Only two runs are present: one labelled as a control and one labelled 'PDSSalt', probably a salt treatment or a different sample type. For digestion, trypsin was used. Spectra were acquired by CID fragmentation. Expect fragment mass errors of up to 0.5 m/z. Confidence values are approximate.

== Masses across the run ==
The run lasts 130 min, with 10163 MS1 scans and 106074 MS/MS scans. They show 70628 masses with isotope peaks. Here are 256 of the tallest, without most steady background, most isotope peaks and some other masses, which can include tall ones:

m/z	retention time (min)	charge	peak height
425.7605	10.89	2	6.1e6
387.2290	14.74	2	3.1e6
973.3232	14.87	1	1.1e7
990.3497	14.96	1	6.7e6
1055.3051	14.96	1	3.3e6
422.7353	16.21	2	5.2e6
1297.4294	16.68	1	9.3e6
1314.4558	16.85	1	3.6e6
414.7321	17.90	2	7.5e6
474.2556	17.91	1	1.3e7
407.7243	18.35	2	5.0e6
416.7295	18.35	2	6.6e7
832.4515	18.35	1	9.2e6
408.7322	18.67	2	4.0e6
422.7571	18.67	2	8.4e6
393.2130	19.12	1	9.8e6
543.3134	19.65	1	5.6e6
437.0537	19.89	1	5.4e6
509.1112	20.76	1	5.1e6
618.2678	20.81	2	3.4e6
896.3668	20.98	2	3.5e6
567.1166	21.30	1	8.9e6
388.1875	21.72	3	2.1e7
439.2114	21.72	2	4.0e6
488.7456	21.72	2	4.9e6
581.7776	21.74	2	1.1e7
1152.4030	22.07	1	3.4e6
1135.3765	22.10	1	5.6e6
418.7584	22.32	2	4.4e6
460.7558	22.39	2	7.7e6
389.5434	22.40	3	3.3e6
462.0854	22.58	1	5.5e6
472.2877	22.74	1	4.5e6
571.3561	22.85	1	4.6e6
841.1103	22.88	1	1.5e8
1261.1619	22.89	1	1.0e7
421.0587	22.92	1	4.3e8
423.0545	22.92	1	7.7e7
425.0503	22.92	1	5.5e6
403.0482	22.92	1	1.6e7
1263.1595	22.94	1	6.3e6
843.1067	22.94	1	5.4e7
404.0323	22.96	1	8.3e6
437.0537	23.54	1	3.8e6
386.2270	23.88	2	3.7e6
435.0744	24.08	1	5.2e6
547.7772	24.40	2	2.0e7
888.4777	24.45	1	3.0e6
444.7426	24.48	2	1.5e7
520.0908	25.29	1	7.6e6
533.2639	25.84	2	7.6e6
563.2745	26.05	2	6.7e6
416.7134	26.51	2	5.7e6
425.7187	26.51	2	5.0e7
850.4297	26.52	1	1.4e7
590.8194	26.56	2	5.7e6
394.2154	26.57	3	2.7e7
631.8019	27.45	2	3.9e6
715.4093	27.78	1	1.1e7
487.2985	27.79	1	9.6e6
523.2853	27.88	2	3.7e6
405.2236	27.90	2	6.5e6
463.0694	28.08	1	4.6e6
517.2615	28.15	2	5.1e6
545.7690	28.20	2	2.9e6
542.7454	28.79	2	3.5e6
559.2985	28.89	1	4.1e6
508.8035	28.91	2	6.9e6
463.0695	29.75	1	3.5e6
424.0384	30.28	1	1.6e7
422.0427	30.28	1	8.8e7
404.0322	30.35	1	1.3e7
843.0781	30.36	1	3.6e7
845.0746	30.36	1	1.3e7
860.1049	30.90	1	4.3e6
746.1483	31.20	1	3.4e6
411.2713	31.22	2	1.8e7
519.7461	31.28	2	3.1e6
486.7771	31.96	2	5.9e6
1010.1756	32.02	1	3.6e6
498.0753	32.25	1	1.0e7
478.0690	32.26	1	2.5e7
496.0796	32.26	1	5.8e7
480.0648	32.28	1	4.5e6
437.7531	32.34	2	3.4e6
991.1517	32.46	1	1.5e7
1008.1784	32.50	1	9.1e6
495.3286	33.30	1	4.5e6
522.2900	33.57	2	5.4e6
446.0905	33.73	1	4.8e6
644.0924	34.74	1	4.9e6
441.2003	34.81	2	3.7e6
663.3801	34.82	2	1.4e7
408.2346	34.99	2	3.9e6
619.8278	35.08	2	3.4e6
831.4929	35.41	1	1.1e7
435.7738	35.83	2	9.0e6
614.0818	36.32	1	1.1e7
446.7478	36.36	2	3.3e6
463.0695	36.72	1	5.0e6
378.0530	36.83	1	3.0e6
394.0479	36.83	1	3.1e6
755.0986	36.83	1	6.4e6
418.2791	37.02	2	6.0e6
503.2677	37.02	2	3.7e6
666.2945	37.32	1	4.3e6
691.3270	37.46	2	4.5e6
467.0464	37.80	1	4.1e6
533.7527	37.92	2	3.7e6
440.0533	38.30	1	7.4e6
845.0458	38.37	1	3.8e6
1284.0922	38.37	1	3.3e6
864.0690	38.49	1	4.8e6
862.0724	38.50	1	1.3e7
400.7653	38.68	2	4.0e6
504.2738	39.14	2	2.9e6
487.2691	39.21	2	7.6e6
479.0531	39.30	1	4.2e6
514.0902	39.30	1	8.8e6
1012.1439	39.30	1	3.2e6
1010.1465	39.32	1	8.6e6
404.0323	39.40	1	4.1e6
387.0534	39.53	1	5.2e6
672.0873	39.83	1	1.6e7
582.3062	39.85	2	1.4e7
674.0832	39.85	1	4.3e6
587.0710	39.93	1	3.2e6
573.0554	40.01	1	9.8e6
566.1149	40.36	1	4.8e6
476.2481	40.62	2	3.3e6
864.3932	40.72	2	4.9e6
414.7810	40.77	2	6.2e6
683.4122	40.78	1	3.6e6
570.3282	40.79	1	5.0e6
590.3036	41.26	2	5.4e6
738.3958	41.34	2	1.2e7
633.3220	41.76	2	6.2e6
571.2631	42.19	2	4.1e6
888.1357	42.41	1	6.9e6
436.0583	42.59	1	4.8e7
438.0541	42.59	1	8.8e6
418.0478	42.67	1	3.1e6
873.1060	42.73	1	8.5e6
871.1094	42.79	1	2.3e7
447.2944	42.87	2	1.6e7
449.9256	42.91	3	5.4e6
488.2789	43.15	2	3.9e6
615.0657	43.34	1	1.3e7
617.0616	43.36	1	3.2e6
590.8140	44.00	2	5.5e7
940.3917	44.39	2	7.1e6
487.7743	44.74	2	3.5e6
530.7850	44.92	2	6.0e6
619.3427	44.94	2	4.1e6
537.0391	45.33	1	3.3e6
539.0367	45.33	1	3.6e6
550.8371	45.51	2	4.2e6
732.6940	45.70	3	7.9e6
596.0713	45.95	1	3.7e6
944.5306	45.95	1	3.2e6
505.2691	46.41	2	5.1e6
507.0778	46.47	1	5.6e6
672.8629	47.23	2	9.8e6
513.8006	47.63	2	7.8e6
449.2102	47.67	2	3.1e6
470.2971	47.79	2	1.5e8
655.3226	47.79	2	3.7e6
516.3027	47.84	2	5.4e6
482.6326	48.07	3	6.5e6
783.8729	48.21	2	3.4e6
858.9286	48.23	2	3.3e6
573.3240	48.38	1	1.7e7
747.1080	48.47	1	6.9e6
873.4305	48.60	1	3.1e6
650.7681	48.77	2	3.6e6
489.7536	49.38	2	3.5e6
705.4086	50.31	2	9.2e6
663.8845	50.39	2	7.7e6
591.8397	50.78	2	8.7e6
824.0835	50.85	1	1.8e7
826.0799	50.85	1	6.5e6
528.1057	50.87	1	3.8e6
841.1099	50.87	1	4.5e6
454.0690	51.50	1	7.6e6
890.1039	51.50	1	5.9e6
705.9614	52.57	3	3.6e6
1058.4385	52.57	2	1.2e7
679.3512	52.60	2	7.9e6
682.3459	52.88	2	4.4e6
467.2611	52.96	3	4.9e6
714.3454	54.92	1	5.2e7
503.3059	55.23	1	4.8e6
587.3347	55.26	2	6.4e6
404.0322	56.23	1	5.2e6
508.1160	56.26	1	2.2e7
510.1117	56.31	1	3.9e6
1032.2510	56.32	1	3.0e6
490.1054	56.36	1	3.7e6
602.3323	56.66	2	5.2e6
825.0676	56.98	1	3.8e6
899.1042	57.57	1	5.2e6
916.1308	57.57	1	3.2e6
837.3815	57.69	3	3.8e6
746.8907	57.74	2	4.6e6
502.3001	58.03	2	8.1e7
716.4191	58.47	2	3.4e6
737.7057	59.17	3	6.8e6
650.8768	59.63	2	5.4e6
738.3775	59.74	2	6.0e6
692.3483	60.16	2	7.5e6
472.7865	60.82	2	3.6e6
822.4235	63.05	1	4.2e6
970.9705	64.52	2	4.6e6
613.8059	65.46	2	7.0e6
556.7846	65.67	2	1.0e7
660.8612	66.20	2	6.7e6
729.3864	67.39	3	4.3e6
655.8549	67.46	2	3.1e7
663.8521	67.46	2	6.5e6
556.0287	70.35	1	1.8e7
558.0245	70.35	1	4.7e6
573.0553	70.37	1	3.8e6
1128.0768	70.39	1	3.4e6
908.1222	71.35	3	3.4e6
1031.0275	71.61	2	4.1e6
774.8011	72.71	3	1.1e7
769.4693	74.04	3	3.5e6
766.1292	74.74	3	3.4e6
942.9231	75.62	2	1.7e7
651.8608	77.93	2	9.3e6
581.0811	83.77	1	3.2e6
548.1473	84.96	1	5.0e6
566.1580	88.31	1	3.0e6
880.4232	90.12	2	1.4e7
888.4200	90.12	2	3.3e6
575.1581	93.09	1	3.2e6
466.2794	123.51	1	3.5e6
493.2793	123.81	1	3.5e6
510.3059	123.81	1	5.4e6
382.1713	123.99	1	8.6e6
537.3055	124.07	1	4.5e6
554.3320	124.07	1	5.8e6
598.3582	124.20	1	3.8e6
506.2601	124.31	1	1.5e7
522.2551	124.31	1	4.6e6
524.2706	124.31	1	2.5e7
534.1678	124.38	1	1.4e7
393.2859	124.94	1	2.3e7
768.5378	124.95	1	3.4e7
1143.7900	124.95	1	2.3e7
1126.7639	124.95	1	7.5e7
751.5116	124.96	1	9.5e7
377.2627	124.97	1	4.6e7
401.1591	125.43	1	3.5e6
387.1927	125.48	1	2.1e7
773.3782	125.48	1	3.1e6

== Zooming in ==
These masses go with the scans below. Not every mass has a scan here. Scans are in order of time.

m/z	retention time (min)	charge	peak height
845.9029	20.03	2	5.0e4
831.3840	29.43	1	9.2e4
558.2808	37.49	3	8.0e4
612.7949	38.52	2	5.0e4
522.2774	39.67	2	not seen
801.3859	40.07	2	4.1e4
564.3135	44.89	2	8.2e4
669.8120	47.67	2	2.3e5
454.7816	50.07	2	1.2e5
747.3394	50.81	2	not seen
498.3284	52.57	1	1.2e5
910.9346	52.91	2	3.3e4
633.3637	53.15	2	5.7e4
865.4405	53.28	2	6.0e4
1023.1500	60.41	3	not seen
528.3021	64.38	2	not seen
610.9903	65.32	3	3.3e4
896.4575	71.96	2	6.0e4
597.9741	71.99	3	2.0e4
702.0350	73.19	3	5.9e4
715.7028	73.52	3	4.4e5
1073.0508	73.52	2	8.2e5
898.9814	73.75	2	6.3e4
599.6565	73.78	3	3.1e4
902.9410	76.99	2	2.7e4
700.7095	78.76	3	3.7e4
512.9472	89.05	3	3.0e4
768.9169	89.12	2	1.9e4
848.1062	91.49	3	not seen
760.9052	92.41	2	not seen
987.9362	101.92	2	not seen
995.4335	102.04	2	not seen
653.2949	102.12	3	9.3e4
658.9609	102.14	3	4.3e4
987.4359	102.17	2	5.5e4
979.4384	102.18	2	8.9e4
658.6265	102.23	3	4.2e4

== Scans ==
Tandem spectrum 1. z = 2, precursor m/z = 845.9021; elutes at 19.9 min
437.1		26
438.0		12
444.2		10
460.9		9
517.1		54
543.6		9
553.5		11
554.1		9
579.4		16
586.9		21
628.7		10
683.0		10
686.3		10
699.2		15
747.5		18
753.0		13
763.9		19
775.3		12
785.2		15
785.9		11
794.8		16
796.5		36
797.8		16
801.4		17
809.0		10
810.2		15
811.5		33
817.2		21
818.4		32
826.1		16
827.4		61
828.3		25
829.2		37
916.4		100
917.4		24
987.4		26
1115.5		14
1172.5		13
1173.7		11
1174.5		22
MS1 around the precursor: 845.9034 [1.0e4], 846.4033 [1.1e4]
Interpreted peaks: 517.1 = y5, 916.4 = y9, 987.4 = y10 +A, 1115.5 = y12 +GA, 1172.5 = y13 +G, 586.9 = y13++, 753.0 = y17++, 775.3 = b10, 1174.5 = b14, 686.3 = b9-H2O, 917.4 = y9 isotope
Assignment: SVSSGTGGAAPSSQPASSR
P(correct): 90%
Not ruled out: none in contention

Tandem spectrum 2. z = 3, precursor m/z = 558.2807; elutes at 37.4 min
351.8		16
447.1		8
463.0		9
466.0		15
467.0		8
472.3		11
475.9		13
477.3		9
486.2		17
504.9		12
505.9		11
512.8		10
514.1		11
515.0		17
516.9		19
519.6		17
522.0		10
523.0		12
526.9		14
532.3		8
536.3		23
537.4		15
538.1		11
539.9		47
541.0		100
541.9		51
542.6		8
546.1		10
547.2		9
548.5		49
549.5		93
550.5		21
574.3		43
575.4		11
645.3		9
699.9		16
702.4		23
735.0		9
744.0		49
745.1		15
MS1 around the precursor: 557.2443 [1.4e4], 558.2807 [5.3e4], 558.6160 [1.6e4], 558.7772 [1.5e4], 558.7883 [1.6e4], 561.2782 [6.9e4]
Interpreted peaks: 574.3 = y6, 645.3 = y7 +A, 702.4 = y8 +G, 744.0 = y16++, 486.2 = b10++, 515.0 = b11++ +G, 699.9 = b15++, 575.4 = y6 isotope
Assignment: SVGGHVVDGYGAGIEGAK
P(correct): 90%
Not ruled out: none in contention

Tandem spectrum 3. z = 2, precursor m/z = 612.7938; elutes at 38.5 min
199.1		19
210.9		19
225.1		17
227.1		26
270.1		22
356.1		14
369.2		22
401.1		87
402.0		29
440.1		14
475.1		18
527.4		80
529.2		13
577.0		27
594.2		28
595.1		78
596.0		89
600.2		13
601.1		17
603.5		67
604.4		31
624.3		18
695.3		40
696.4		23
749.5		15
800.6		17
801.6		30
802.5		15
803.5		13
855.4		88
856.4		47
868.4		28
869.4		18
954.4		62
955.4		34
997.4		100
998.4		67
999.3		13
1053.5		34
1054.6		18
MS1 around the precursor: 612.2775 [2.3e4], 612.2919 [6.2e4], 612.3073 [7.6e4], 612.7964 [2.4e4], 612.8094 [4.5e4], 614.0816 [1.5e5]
Interpreted peaks: 624.3 = y6, 868.4 = y8 +DE, 997.4 = y9 +E, 227.1 = b2 +LI, 356.1 = b3 +E, 600.2 = b5 +DE, 199.1 = a2, 603.5 = precursor-H2O++, 869.4 = y8 isotope, 998.4 = y9 isotope
Assignment: LIEDEGDSFAK with an M+1 precursor
P(correct): 40%
Not ruled out: none in contention

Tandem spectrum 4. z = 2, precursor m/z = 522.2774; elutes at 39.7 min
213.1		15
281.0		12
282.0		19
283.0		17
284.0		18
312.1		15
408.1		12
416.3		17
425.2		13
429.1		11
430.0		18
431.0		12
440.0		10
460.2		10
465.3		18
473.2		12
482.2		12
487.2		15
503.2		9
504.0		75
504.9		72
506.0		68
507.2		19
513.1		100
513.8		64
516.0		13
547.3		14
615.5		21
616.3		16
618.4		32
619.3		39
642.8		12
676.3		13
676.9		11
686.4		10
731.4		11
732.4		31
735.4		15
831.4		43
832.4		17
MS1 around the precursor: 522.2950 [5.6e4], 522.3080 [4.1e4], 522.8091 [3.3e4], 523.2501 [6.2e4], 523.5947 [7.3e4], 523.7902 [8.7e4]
Interpreted peaks: 487.2 = y4, 615.5 = y5 +Q, 686.4 = y6 +A, 429.1 = b4, 513.1 = precursor-H2O++
Assignment: DELAQLQAR
P(correct): 65%
Not ruled out: VTPGAASAAGGGK - 5%
The fragments do not clearly separate these candidates.

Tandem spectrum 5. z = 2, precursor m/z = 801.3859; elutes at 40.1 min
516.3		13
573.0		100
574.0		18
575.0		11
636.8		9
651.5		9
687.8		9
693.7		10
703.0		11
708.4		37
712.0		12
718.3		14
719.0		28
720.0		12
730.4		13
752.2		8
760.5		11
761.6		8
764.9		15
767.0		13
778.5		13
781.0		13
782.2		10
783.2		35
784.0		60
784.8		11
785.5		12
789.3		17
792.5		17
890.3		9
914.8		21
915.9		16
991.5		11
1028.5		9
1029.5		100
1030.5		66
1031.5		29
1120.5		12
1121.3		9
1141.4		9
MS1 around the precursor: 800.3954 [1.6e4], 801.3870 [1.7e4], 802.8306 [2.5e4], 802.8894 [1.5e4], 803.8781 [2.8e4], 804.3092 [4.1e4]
Interpreted peaks: 718.3 = y8, 789.3 = y9 +A, 890.3 = y10 +T, 991.5 = y11 +T, 1120.5 = y12 +E, 708.4 = y15++ +PVV, 1141.4 = b12, 792.5 = precursor-H2O++, 1121.3 = y12 isotope
Assignment: ADPVVETTADAAAGDAK
P(correct): 90%
Not ruled out: none in contention

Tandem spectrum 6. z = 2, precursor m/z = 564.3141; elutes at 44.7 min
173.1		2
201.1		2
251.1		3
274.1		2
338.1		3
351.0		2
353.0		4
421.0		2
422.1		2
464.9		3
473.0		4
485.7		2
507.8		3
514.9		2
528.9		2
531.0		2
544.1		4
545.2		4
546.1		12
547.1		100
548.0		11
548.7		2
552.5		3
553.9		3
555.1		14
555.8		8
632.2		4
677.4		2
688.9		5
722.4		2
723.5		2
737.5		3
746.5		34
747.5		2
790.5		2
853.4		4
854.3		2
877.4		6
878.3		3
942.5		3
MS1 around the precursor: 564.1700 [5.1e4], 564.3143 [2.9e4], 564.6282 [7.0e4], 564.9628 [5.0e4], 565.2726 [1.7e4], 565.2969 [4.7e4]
Interpreted peaks: 677.4 = y5, 877.4 = y7 +SL, 251.1 = b2 +HL, 555.1 = precursor-H2O++, 878.3 = y7 isotope
Assignment: HLSLPLEYR
P(correct): 90%
Not ruled out: none in contention

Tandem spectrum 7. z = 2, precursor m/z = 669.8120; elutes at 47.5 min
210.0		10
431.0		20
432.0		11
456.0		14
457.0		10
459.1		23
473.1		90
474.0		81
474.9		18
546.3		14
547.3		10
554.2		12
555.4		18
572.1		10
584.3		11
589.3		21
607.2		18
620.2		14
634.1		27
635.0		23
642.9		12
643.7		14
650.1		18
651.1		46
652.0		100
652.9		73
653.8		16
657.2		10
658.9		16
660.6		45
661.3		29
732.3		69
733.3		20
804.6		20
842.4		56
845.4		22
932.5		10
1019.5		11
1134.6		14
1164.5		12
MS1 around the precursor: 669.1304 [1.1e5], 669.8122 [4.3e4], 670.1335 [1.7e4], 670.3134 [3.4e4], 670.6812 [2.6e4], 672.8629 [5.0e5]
Interpreted peaks: 546.3 = y4, 732.3 = y6 +GE, 845.4 = y7 +L, 932.5 = y8 +S, 1019.5 = y9 +S, 1134.6 = y10 +D, 607.2 = b6, 1164.5 = b11, 589.3 = b6-H2O, 660.6 = precursor-H2O++, 733.3 = y6 isotope
Assignment: GFDSSLGEEEIR
P(correct): 99%
Not ruled out: none in contention

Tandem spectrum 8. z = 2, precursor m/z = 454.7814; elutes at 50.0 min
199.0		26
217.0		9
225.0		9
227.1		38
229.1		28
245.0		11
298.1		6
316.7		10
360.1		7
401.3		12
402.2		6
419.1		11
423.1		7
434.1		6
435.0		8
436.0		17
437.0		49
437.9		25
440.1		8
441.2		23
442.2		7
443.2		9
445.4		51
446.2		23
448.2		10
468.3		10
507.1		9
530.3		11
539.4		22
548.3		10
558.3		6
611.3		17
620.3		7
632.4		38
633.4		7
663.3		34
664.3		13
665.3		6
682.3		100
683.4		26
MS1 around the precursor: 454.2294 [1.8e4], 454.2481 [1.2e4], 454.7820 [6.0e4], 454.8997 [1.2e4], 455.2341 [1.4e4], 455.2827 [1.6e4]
Interpreted peaks: 441.2 = y4, 611.3 = y6 +GI, 682.3 = y7 +A, 298.1 = b3 +LLA, 468.3 = b5 +GI, 423.1 = y4-H2O, 199.0 = a2, 227.1 = b2 or y2, 445.4 = precursor-H2O++, 442.2 = y4 isotope, 683.4 = y7 isotope
Assignment: LLAGITIAH
P(correct): 95%
Not ruled out: none in contention

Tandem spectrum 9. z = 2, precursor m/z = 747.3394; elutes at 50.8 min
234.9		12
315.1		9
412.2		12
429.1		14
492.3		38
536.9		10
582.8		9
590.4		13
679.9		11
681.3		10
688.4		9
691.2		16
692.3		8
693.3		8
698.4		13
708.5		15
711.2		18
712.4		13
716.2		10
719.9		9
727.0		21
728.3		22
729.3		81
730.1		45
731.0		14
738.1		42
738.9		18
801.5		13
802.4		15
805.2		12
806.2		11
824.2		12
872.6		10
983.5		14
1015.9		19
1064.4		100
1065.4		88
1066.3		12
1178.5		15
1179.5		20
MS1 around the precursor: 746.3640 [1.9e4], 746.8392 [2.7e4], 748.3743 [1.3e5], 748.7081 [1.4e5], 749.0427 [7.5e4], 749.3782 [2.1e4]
Interpreted peaks: 1064.4 = y8, 1178.5 = y9 +N, 315.1 = b3 +SNL, 429.1 = b4 +N, 412.2 = b4-NH3, 738.1 = precursor-H2O++
Assignment: SNLNPEWNEDFK with an M+1 precursor
P(correct): 50%
Not ruled out: none in contention

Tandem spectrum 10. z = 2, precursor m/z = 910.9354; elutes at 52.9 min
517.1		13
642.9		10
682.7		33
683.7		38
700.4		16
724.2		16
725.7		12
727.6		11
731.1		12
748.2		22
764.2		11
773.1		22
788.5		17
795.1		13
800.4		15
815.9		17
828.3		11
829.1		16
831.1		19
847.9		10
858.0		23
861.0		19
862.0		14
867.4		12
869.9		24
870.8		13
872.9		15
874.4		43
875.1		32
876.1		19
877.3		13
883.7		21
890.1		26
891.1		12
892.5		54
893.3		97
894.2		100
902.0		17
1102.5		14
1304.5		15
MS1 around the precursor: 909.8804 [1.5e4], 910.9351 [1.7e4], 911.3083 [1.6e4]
Interpreted peaks: 517.1 = y4, 788.5 = y7 +TGL, 1102.5 = y10 +NAE, 1304.5 = b12, 902.0 = precursor-H2O++
Assignment: INMTC(cam)VNAETGLVDQR
P(correct): 60%
Not ruled out: none in contention

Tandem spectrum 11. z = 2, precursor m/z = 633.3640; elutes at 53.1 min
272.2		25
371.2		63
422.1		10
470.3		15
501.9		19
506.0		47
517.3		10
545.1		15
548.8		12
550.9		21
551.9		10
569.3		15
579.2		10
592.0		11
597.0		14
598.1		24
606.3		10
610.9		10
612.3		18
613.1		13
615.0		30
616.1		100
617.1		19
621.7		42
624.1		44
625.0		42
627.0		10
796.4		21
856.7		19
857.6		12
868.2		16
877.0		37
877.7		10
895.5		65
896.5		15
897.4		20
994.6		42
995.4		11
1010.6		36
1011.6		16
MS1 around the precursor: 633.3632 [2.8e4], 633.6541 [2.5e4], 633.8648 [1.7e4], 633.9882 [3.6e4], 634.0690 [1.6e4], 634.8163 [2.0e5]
Interpreted peaks: 272.2 = y2 +PR, 371.2 = y3 +V, 470.3 = y4 +V, 569.3 = y5 +V, 1010.6 = y10, 506.0 = y10++, 796.4 = b9, 895.5 = b10 +V, 994.6 = b11 +V, 624.1 = precursor-H2O++, 995.4 = b11 isotope, 1011.6 = y10 isotope
Assignment: (ac)-AAAPATTAVVVPR
P(correct): 99%
Not ruled out: none in contention

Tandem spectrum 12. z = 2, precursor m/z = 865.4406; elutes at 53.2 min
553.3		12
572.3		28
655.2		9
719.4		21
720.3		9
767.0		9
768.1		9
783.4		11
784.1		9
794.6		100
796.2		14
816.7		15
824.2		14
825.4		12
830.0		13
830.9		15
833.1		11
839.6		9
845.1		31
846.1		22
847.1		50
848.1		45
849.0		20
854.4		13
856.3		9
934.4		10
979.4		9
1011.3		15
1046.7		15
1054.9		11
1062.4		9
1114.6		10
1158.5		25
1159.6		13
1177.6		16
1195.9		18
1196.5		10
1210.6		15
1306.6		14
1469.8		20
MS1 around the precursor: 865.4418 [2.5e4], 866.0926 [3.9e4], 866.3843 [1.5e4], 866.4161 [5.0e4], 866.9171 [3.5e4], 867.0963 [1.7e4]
Interpreted peaks: 572.3 = y6, 719.4 = y7 +F, 934.4 = y9 +SQ, 1062.4 = y10 +Q, 1177.6 = y11 +D, 1306.6 = y12 +E, 794.6 = y15++ +PAI, 830.0 = y16++ +A, 553.3 = b6, 796.2 = b8 +DQ, 1011.3 = b10 +SQ, 1158.5 = b11 +F, 1469.8 = b14 +PTL, 856.3 = precursor-H2O++, 720.3 = y7 isotope, 1159.6 = b11 isotope
Assignment: AAPAIEDQSQFPTLGGK
P(correct): 99%
Not ruled out: none in contention

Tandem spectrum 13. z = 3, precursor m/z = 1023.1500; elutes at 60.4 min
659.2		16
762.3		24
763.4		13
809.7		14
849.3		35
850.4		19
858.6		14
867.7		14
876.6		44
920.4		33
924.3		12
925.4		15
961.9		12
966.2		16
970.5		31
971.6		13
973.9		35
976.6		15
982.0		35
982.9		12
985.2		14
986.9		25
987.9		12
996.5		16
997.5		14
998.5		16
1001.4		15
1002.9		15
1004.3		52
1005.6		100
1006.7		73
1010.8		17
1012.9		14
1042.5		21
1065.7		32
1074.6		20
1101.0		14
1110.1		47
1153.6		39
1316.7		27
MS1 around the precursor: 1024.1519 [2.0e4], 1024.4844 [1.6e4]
Interpreted peaks: 762.3 = y7, 849.3 = y8 +S, 920.4 = y9 +A, 1316.7 = y13, 924.3 = y18++, 982.0 = y19++ +D, 970.5 = y28+++, 876.6 = b17++, 925.4 = b18++ +P, 1074.6 = b21++ +SIV, 1110.1 = b22++ +A, 1153.6 = b23++ +S, 1001.4 = y10-H2O, 1065.7 = b21-H2O++, 763.4 = y7 isotope, 850.4 = y8 isotope
Assignment: SAPYAGAFLVKDEEGTDPSIVASPDSSDNK
P(correct): 60%
Not ruled out: none in contention

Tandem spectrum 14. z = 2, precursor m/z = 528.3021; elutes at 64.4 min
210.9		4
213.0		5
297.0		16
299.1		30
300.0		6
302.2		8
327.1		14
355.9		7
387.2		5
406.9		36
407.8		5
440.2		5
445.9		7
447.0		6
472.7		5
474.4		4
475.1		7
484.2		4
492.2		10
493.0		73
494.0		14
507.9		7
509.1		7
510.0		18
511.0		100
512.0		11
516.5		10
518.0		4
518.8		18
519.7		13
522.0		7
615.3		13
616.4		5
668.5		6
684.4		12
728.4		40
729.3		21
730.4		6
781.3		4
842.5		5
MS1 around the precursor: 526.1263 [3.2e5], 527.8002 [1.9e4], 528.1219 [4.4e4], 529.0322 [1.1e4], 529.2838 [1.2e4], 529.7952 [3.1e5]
Interpreted peaks: 387.2 = y3 +IVR, 615.3 = y5 +DL, 728.4 = y6 +L, 327.1 = b2 +YY, 440.2 = b3 +L, 781.3 = b6 +DLI, 299.1 = a2, 518.8 = precursor-H2O++, 616.4 = y5 isotope, 729.3 = y6 isotope
Assignment: YYLDLIVR with an M+1 precursor
P(correct): 98%
Not ruled out: none in contention

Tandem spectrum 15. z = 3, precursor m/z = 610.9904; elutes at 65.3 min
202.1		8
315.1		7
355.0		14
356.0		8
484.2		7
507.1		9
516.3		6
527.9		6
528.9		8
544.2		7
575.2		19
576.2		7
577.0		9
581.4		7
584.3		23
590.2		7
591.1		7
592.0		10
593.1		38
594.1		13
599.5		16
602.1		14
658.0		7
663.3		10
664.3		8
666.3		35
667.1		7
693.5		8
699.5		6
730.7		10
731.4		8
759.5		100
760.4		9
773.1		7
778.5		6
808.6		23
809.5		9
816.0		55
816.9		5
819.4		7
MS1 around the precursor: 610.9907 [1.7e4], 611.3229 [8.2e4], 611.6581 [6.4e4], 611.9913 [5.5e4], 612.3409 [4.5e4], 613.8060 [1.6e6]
Interpreted peaks: 516.3 = y5, 663.3 = y6 +F, 699.5 = y12++, 773.1 = y13++ +F, 808.6 = y14++ +A, 527.9 = b9++, 584.3 = b10++ +L, 658.0 = b11++ +F, 693.5 = b12++ +A, 778.5 = b14++ +VA, 759.5 = y7-NH3, 575.2 = b10-H2O++, 760.4 = y7-NH3 isotope
Assignment: DVAFLHNEQLFAVAQK with an M+1 precursor
P(correct): 99%
Not ruled out: none in contention

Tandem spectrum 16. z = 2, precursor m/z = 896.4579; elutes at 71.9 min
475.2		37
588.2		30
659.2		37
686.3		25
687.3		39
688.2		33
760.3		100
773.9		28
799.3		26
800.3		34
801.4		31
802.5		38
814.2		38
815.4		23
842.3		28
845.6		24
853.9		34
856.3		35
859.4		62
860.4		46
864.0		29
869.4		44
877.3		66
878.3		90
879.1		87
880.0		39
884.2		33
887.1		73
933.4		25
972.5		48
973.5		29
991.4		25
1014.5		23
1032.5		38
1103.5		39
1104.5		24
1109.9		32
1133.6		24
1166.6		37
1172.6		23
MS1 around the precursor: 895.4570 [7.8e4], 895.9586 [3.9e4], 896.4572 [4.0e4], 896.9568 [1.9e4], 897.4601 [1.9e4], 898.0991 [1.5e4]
Interpreted peaks: 475.2 = y4, 588.2 = y5 +L, 659.2 = y6 +A, 760.3 = y7 +T, 859.4 = y8 +V, 972.5 = y9 +L, 1172.6 = y11 +SL, 933.4 = b10, 1032.5 = b11 +V, 1133.6 = b12 +T, 1014.5 = b11-H2O, 887.1 = precursor-H2O++, 973.5 = y9 isotope
Assignment: SSTDAASSLLVTALNEGR
P(correct): 90%
Not ruled out: none in contention

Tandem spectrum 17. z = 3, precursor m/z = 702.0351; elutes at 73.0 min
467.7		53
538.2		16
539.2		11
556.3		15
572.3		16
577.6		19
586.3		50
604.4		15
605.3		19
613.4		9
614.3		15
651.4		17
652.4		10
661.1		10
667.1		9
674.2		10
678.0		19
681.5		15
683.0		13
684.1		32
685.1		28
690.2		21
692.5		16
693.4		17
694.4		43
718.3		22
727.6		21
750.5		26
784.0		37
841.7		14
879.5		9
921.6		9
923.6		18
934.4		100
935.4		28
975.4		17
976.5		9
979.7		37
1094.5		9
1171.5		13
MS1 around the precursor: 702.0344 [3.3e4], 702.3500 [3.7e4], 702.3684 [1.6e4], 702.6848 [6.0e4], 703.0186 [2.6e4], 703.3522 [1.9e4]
Interpreted peaks: 538.2 = y4, 651.4 = y5 +I, 750.5 = y6 +V, 879.5 = y7 +E, 1094.5 = y9 +TN, 556.3 = b10++, 613.4 = b11++ +N, 678.0 = b12++ +E, 727.6 = b13++ +V, 784.0 = b14++ +I, 841.7 = b15++ +D, 979.7 = b17++ +YL, 604.4 = y10++ or b11-H2O++, 718.3 = y12++ or b13-H2O++
Assignment: RAPDQTVELTNEVIDYLK
P(correct): 99%
Not ruled out: none in contention

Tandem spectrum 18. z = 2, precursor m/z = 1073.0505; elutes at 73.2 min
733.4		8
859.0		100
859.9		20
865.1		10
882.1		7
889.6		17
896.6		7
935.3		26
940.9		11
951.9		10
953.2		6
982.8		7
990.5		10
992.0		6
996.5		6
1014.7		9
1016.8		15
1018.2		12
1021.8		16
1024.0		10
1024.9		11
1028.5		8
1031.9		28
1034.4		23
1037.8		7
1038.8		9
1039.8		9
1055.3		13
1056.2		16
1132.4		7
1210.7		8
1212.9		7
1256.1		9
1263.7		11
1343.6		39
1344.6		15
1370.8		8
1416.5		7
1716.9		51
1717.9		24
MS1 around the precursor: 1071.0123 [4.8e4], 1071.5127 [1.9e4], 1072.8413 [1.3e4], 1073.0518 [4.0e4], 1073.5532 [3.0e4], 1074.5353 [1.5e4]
Interpreted peaks: 733.4 = y7, 935.3 = y9 +SD, 1034.4 = y10 +V, 1343.6 = y13 +PLV, 1716.9 = y16 +PEF, 859.0 = y16++, 951.9 = y18++ +SV, 1016.8 = y19++ +E, 1210.7 = b11, 1344.6 = y13 isotope, 1717.9 = y16 isotope
Assignment: IESVPEFPLVVSDSAEGIEK
P(correct): 90%
Not ruled out: none in contention

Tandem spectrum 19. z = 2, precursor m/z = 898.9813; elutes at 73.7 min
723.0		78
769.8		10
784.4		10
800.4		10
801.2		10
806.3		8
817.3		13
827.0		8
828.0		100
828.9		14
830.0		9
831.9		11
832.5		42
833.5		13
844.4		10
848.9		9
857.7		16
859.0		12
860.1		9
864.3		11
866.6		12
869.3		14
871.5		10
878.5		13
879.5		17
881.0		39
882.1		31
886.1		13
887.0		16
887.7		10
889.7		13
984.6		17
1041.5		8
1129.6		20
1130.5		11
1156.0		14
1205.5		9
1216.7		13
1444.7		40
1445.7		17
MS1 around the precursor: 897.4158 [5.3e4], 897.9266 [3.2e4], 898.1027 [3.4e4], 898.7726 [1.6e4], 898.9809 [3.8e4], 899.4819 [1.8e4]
Interpreted peaks: 1129.6 = y11, 1216.7 = y12 +S, 1444.7 = y14 +PM, 723.0 = y14++, 828.0 = y16++ +PL, 878.5 = b9, 1130.5 = y11 isotope, 1445.7 = y14 isotope
Assignment: AAPLPMSPLESLASSAVR
P(correct): 90%
Not ruled out: none in contention

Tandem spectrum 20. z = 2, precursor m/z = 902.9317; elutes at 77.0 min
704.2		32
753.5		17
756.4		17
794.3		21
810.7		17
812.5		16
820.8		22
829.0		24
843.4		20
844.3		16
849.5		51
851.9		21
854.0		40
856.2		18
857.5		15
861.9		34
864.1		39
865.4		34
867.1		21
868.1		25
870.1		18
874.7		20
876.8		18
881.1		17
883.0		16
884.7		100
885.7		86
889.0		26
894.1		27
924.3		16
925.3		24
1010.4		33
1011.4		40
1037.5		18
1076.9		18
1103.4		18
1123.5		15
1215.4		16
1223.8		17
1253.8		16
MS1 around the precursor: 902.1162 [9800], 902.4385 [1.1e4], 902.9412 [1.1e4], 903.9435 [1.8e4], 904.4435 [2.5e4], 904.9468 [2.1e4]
Interpreted peaks: none made
Assignment: no peptide assigned

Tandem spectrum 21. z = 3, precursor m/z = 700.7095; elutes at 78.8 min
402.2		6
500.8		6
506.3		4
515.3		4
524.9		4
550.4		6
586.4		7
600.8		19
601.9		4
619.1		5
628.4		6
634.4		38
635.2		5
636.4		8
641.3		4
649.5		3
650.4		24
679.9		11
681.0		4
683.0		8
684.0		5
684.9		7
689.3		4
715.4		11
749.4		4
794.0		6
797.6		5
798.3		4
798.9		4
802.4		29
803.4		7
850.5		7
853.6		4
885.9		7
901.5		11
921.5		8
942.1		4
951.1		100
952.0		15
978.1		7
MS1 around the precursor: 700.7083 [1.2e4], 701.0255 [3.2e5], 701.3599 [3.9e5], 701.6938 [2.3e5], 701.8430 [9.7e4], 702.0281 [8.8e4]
Interpreted peaks: 506.3 = y4, 619.1 = y5 +L, 715.4 = y6-NH3
Assignment: AASTPEAPNLQESALLIFAR with an M+1 precursor
P(correct): 55%
Not ruled out: none in contention

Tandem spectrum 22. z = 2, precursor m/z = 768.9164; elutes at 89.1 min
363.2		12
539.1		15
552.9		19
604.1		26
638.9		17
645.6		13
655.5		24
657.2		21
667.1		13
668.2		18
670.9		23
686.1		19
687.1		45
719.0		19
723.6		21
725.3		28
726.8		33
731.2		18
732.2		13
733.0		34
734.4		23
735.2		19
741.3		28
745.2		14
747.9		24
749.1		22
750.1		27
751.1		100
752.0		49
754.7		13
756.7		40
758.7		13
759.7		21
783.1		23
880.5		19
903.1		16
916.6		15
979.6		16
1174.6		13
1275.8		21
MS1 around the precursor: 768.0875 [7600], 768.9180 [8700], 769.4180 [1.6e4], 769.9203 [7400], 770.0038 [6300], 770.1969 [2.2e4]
Interpreted peaks: 363.2 = y3 +TSR, 604.1 = y5 +QI, 880.5 = y7 +LY, 979.6 = y8 +V, 657.2 = b6, 1174.6 = b10, 1275.8 = b11 +T, 759.7 = precursor-H2O++
Assignment: IDLSEVLYQITSR
P(correct): 90%
Not ruled out: none in contention

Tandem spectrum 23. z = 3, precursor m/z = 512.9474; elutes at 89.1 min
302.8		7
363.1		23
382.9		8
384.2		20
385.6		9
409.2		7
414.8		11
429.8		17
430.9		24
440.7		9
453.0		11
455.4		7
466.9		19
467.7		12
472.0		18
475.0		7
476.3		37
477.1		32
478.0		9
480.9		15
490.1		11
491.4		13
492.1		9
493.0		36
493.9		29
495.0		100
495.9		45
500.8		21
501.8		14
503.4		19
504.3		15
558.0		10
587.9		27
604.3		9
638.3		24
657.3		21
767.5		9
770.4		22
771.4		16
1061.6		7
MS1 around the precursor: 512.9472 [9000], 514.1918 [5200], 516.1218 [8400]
Same neutral mass as scan 22, in a different charge state and at about the same time. The peaks in common include that scan's b6, y3 and y5.
Interpreted peaks: 363.1 = y3 +TSR, 476.3 = y4 +I, 604.3 = y5 +Q, 302.8 = y5++, 767.5 = y6 +Y, 384.2 = y6++, 440.7 = y7++ +L, 490.1 = y8++ +V, 657.3 = b6, 770.4 = b7 +L, 385.6 = b7++, 1061.6 = b9 +YQ, 587.9 = b10++ +I, 638.3 = b11++ +T
Assignment: IDLSEVLYQITSR
P(correct): 99%
Not ruled out: none in contention

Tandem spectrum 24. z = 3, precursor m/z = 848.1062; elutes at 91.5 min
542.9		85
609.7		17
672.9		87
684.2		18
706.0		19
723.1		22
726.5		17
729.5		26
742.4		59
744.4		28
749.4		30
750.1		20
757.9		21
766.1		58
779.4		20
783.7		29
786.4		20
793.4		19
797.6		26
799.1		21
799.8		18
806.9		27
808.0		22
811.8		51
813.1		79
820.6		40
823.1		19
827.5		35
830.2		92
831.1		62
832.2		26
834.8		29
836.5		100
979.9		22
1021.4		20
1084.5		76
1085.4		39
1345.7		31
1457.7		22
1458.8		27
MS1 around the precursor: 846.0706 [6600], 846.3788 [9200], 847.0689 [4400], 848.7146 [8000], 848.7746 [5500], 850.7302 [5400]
Interpreted peaks: 742.4 = y7, 1084.5 = y11, 542.9 = y11++, 672.9 = b13++, 1457.7 = b14 +L, 729.5 = b14++, 806.9 = b16++ +PG, 834.8 = b17++ +G, 1021.4 = b21++, 797.6 = b16-H2O++, 1085.4 = y11 isotope
Assignment: VADLEGEAFDLIALPGGMPGSVNLR with an M+1 precursor
P(correct): 60%
Not ruled out: none in contention

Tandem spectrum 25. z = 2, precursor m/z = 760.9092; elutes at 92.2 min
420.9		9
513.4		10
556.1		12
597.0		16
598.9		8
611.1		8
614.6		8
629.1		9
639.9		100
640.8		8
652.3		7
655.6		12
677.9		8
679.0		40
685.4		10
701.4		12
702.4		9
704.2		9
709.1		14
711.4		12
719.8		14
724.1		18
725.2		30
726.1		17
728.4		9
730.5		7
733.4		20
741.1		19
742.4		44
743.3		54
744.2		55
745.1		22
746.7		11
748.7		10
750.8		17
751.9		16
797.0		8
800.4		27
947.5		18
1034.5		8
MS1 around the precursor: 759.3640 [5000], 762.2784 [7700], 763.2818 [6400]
Interpreted peaks: 743.3 = y6, 800.4 = y7 +G, 947.5 = y8 +F, 1034.5 = y9 +S, 639.9 = y11++ +PF, 556.1 = b5-H2O
Assignment: ELPFSFGDLLNLR
P(correct): 90%
Not ruled out: none in contention

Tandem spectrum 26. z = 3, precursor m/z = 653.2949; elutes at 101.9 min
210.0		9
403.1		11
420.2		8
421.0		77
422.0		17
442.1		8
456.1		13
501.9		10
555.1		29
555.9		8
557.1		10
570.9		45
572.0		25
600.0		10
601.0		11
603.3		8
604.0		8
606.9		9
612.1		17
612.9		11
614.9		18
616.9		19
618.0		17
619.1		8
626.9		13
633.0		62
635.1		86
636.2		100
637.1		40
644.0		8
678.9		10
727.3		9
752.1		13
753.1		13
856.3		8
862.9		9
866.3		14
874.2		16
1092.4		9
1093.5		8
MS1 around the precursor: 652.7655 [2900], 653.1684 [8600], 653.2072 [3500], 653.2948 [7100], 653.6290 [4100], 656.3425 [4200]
Interpreted peaks: 753.1 = y6, 866.3 = y7 +I, 635.1 = y11++, 874.2 = b8, 1092.4 = b10 +FA, 603.3 = b11++ +I, 862.9 = b15++, 604.0 = y5-H2O, 442.1 = b4-H2O, 557.1 = b5-H2O, 856.3 = b8-H2O, 1093.5 = b10 isotope
Assignment: ADC(cam)LDDLAFAIMQEMSK
P(correct): 90%
Not ruled out: none in contention

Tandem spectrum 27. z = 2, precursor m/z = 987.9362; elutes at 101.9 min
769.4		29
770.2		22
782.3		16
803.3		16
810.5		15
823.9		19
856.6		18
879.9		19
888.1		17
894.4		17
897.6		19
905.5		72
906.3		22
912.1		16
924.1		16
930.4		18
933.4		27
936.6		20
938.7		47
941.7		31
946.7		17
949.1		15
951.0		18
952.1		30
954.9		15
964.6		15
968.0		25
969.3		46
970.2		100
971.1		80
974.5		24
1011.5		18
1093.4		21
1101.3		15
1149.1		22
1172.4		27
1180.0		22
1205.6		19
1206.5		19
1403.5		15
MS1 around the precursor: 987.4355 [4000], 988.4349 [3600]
Interpreted peaks: none made
Assignment: no peptide assigned

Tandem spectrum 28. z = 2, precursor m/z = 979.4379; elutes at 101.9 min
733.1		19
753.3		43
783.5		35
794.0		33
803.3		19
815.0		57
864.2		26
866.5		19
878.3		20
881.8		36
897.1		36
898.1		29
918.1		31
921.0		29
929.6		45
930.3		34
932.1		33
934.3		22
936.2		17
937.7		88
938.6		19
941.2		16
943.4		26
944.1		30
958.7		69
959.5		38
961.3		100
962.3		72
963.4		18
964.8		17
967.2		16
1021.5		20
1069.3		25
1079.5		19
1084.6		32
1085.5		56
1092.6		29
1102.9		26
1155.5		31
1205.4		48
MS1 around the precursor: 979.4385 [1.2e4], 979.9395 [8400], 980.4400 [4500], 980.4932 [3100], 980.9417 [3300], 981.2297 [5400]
Same neutral mass as scan 26, at another charge and at about the same time. Recurring here: that scan's b10, y6 and y7.
Interpreted peaks: 753.3 = y6, 866.5 = y7 +I, 937.7 = y8 +A, 1084.6 = y9 +F, 1155.5 = y10 +A, 944.1 = y16++, 803.3 = b7, 1021.5 = b9 +AF, 1092.6 = b10 +A, 1205.4 = b11 +I, 938.6 = y8 isotope
Assignment: ADC(cam)LDDLAFAIMQEMSK
P(correct): 90%
Not ruled out: none in contention

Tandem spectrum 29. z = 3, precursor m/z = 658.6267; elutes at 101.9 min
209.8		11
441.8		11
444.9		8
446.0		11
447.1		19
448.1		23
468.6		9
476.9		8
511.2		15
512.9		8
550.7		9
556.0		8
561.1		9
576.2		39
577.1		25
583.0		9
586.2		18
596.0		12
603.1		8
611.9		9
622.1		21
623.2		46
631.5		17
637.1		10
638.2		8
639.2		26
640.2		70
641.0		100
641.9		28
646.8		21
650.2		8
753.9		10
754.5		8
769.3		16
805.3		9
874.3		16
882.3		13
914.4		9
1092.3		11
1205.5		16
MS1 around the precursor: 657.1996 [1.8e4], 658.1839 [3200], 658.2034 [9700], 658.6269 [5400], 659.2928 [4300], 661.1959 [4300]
Compared with scan 26, this peptide measures about 16.00 Da heavier. The peaks in common include that scan's b8, b10 and b11++. Moved by the same mass: that scan's y6 to 769.3, y7 to 882.3.
Interpreted peaks: 622.1 = y5, 769.3 = y6 +M(ox), 882.3 = y7 +I, 441.8 = y7++, 550.7 = y9++ +FA, 586.2 = y10++ +A, 874.3 = b8, 511.2 = b9++ +F, 1092.3 = b10 +A, 1205.5 = b11 +I, 603.1 = b11++, 914.4 = b16++, 805.3 = b14++ or y14-H2O++
Assignment: ADC(cam)LDDLAFAIM(ox)QEMSK
P(correct): 80%
Not ruled out: ADC(cam)LDDLAFAIMQEM(ox)SK - 5%
The site of the modification is ambiguous.

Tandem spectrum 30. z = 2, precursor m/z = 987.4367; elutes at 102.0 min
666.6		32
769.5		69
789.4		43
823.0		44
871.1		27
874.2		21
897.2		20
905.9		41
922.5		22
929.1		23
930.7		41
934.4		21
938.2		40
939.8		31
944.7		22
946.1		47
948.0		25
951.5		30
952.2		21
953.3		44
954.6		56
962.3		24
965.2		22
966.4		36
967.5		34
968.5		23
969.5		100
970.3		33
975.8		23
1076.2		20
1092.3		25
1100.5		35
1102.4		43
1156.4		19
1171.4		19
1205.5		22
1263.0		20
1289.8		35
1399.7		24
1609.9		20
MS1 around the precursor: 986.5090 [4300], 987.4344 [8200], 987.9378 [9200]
Against scan 26, the neutral mass is about 16.00 Da heavier. Shared peaks include scan 26's b8 and b10. Moved by the same mass: that scan's y6 to 769.5.
Interpreted peaks: 769.5 = y6, 953.3 = y8 +AI, 1100.5 = y9 +F, 1171.4 = y10 +A, 1399.7 = y12 +DL, 952.2 = y16++, 874.2 = b8, 1092.3 = b10 +FA, 1205.5 = b11 +I
Assignment: ADC(cam)LDDLAFAIM(ox)QEMSK
P(correct): 80%
Not ruled out: ADC(cam)LDDLAFAIMQEM(ox)SK - 15%
The site of the modification is ambiguous.

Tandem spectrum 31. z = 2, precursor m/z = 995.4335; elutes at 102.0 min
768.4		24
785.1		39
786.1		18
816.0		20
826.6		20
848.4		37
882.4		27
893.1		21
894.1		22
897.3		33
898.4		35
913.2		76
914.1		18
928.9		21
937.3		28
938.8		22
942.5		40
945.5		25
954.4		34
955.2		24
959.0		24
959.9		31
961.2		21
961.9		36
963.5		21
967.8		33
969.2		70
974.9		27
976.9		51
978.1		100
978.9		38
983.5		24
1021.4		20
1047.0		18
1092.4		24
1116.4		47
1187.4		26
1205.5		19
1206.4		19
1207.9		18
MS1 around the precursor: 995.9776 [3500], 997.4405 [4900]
Relative to scan 26, this peptide measures about 31.99 Da heavier. Recurring here: scan 26's b10. Moved by the same mass: that scan's y6 to 785.1, y7 to 898.4.
Interpreted peaks: 785.1 = y6, 898.4 = y7 +I, 969.2 = y8 +A, 1116.4 = y9 +F, 1187.4 = y10 +A, 959.9 = y16++, 1021.4 = b9, 1092.4 = b10 +A, 1205.5 = b11 +I, 786.1 = y6 isotope
Assignment: ADC(cam)LDDLAFAIM(ox)QEM(ox)SK
P(correct): 90%
Not ruled out: none in contention

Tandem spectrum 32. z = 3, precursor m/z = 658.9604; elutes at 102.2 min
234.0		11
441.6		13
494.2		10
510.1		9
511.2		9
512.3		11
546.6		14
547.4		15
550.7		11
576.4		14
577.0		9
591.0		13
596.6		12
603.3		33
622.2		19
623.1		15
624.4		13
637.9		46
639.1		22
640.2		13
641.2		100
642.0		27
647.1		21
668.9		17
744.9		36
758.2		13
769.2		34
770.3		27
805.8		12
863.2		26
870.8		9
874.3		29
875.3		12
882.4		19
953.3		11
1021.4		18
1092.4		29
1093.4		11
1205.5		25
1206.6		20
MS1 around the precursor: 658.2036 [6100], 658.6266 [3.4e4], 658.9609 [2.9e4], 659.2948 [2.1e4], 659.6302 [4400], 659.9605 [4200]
Interpreted peaks: 234.0 = y2 +SK, 494.2 = y4 +EM, 622.2 = y5 +Q, 769.2 = y6 +M(ox), 882.4 = y7 +I, 441.6 = y7++, 953.3 = y8 +A, 550.7 = y9++ +F, 758.2 = y13++, 874.3 = b8, 1021.4 = b9 +F, 1092.4 = b10 +A, 546.6 = b10++, 1205.5 = b11 +I, 603.3 = b11++, 870.8 = b15++, 875.3 = b8 isotope, 1093.4 = b10 isotope, 1206.6 = b11 isotope
Assignment: ADC(cam)LDDLAFAIM(ox)QEMSK with an M+1 precursor
P(correct): 65%
Not ruled out: ADC(cam)LDDLAFAIMQEM(ox)SK with an M+1 precursor - 30%
The site of the modification is ambiguous.

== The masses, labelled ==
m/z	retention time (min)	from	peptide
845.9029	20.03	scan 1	SVSSGTGGAAPSSQPASSR
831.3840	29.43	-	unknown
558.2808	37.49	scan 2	SVGGHVVDGYGAGIEGAK
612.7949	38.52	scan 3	LIEDEGDSFAK with an M+1 precursor (only a guess)
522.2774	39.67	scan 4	DELAQLQAR (uncertain)
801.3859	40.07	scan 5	ADPVVETTADAAAGDAK
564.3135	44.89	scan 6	HLSLPLEYR
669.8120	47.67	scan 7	GFDSSLGEEEIR
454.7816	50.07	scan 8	LLAGITIAH
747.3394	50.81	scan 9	SNLNPEWNEDFK with an M+1 precursor (only a guess)
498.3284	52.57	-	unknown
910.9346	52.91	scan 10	INMTC(cam)VNAETGLVDQR (uncertain)
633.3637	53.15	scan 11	(ac)-AAAPATTAVVVPR
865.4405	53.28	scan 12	AAPAIEDQSQFPTLGGK
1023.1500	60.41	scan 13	SAPYAGAFLVKDEEGTDPSIVASPDSSDNK (uncertain)
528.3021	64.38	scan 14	YYLDLIVR with an M+1 precursor
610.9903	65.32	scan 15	DVAFLHNEQLFAVAQK with an M+1 precursor
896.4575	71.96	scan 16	SSTDAASSLLVTALNEGR
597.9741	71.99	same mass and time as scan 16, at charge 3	SSTDAASSLLVTALNEGR
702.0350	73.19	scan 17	RAPDQTVELTNEVIDYLK
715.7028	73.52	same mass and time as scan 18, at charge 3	IESVPEFPLVVSDSAEGIEK
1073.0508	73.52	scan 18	IESVPEFPLVVSDSAEGIEK
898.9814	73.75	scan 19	AAPLPMSPLESLASSAVR
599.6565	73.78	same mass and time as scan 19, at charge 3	AAPLPMSPLESLASSAVR
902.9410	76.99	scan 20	unknown
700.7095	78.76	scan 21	AASTPEAPNLQESALLIFAR with an M+1 precursor (uncertain)
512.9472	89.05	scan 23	IDLSEVLYQITSR
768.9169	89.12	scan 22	IDLSEVLYQITSR
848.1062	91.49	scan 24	VADLEGEAFDLIALPGGMPGSVNLR with an M+1 precursor (uncertain)
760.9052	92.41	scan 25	ELPFSFGDLLNLR
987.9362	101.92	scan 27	unknown
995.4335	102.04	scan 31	ADC(cam)LDDLAFAIM(ox)QEM(ox)SK
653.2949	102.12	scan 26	ADC(cam)LDDLAFAIMQEMSK
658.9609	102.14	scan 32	ADC(cam)LDDLAFAIM(ox)QEMSK with an M+1 precursor (site uncertain)
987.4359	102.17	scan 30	ADC(cam)LDDLAFAIM(ox)QEMSK (site uncertain)
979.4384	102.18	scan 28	ADC(cam)LDDLAFAIMQEMSK
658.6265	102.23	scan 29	ADC(cam)LDDLAFAIM(ox)QEMSK (site uncertain)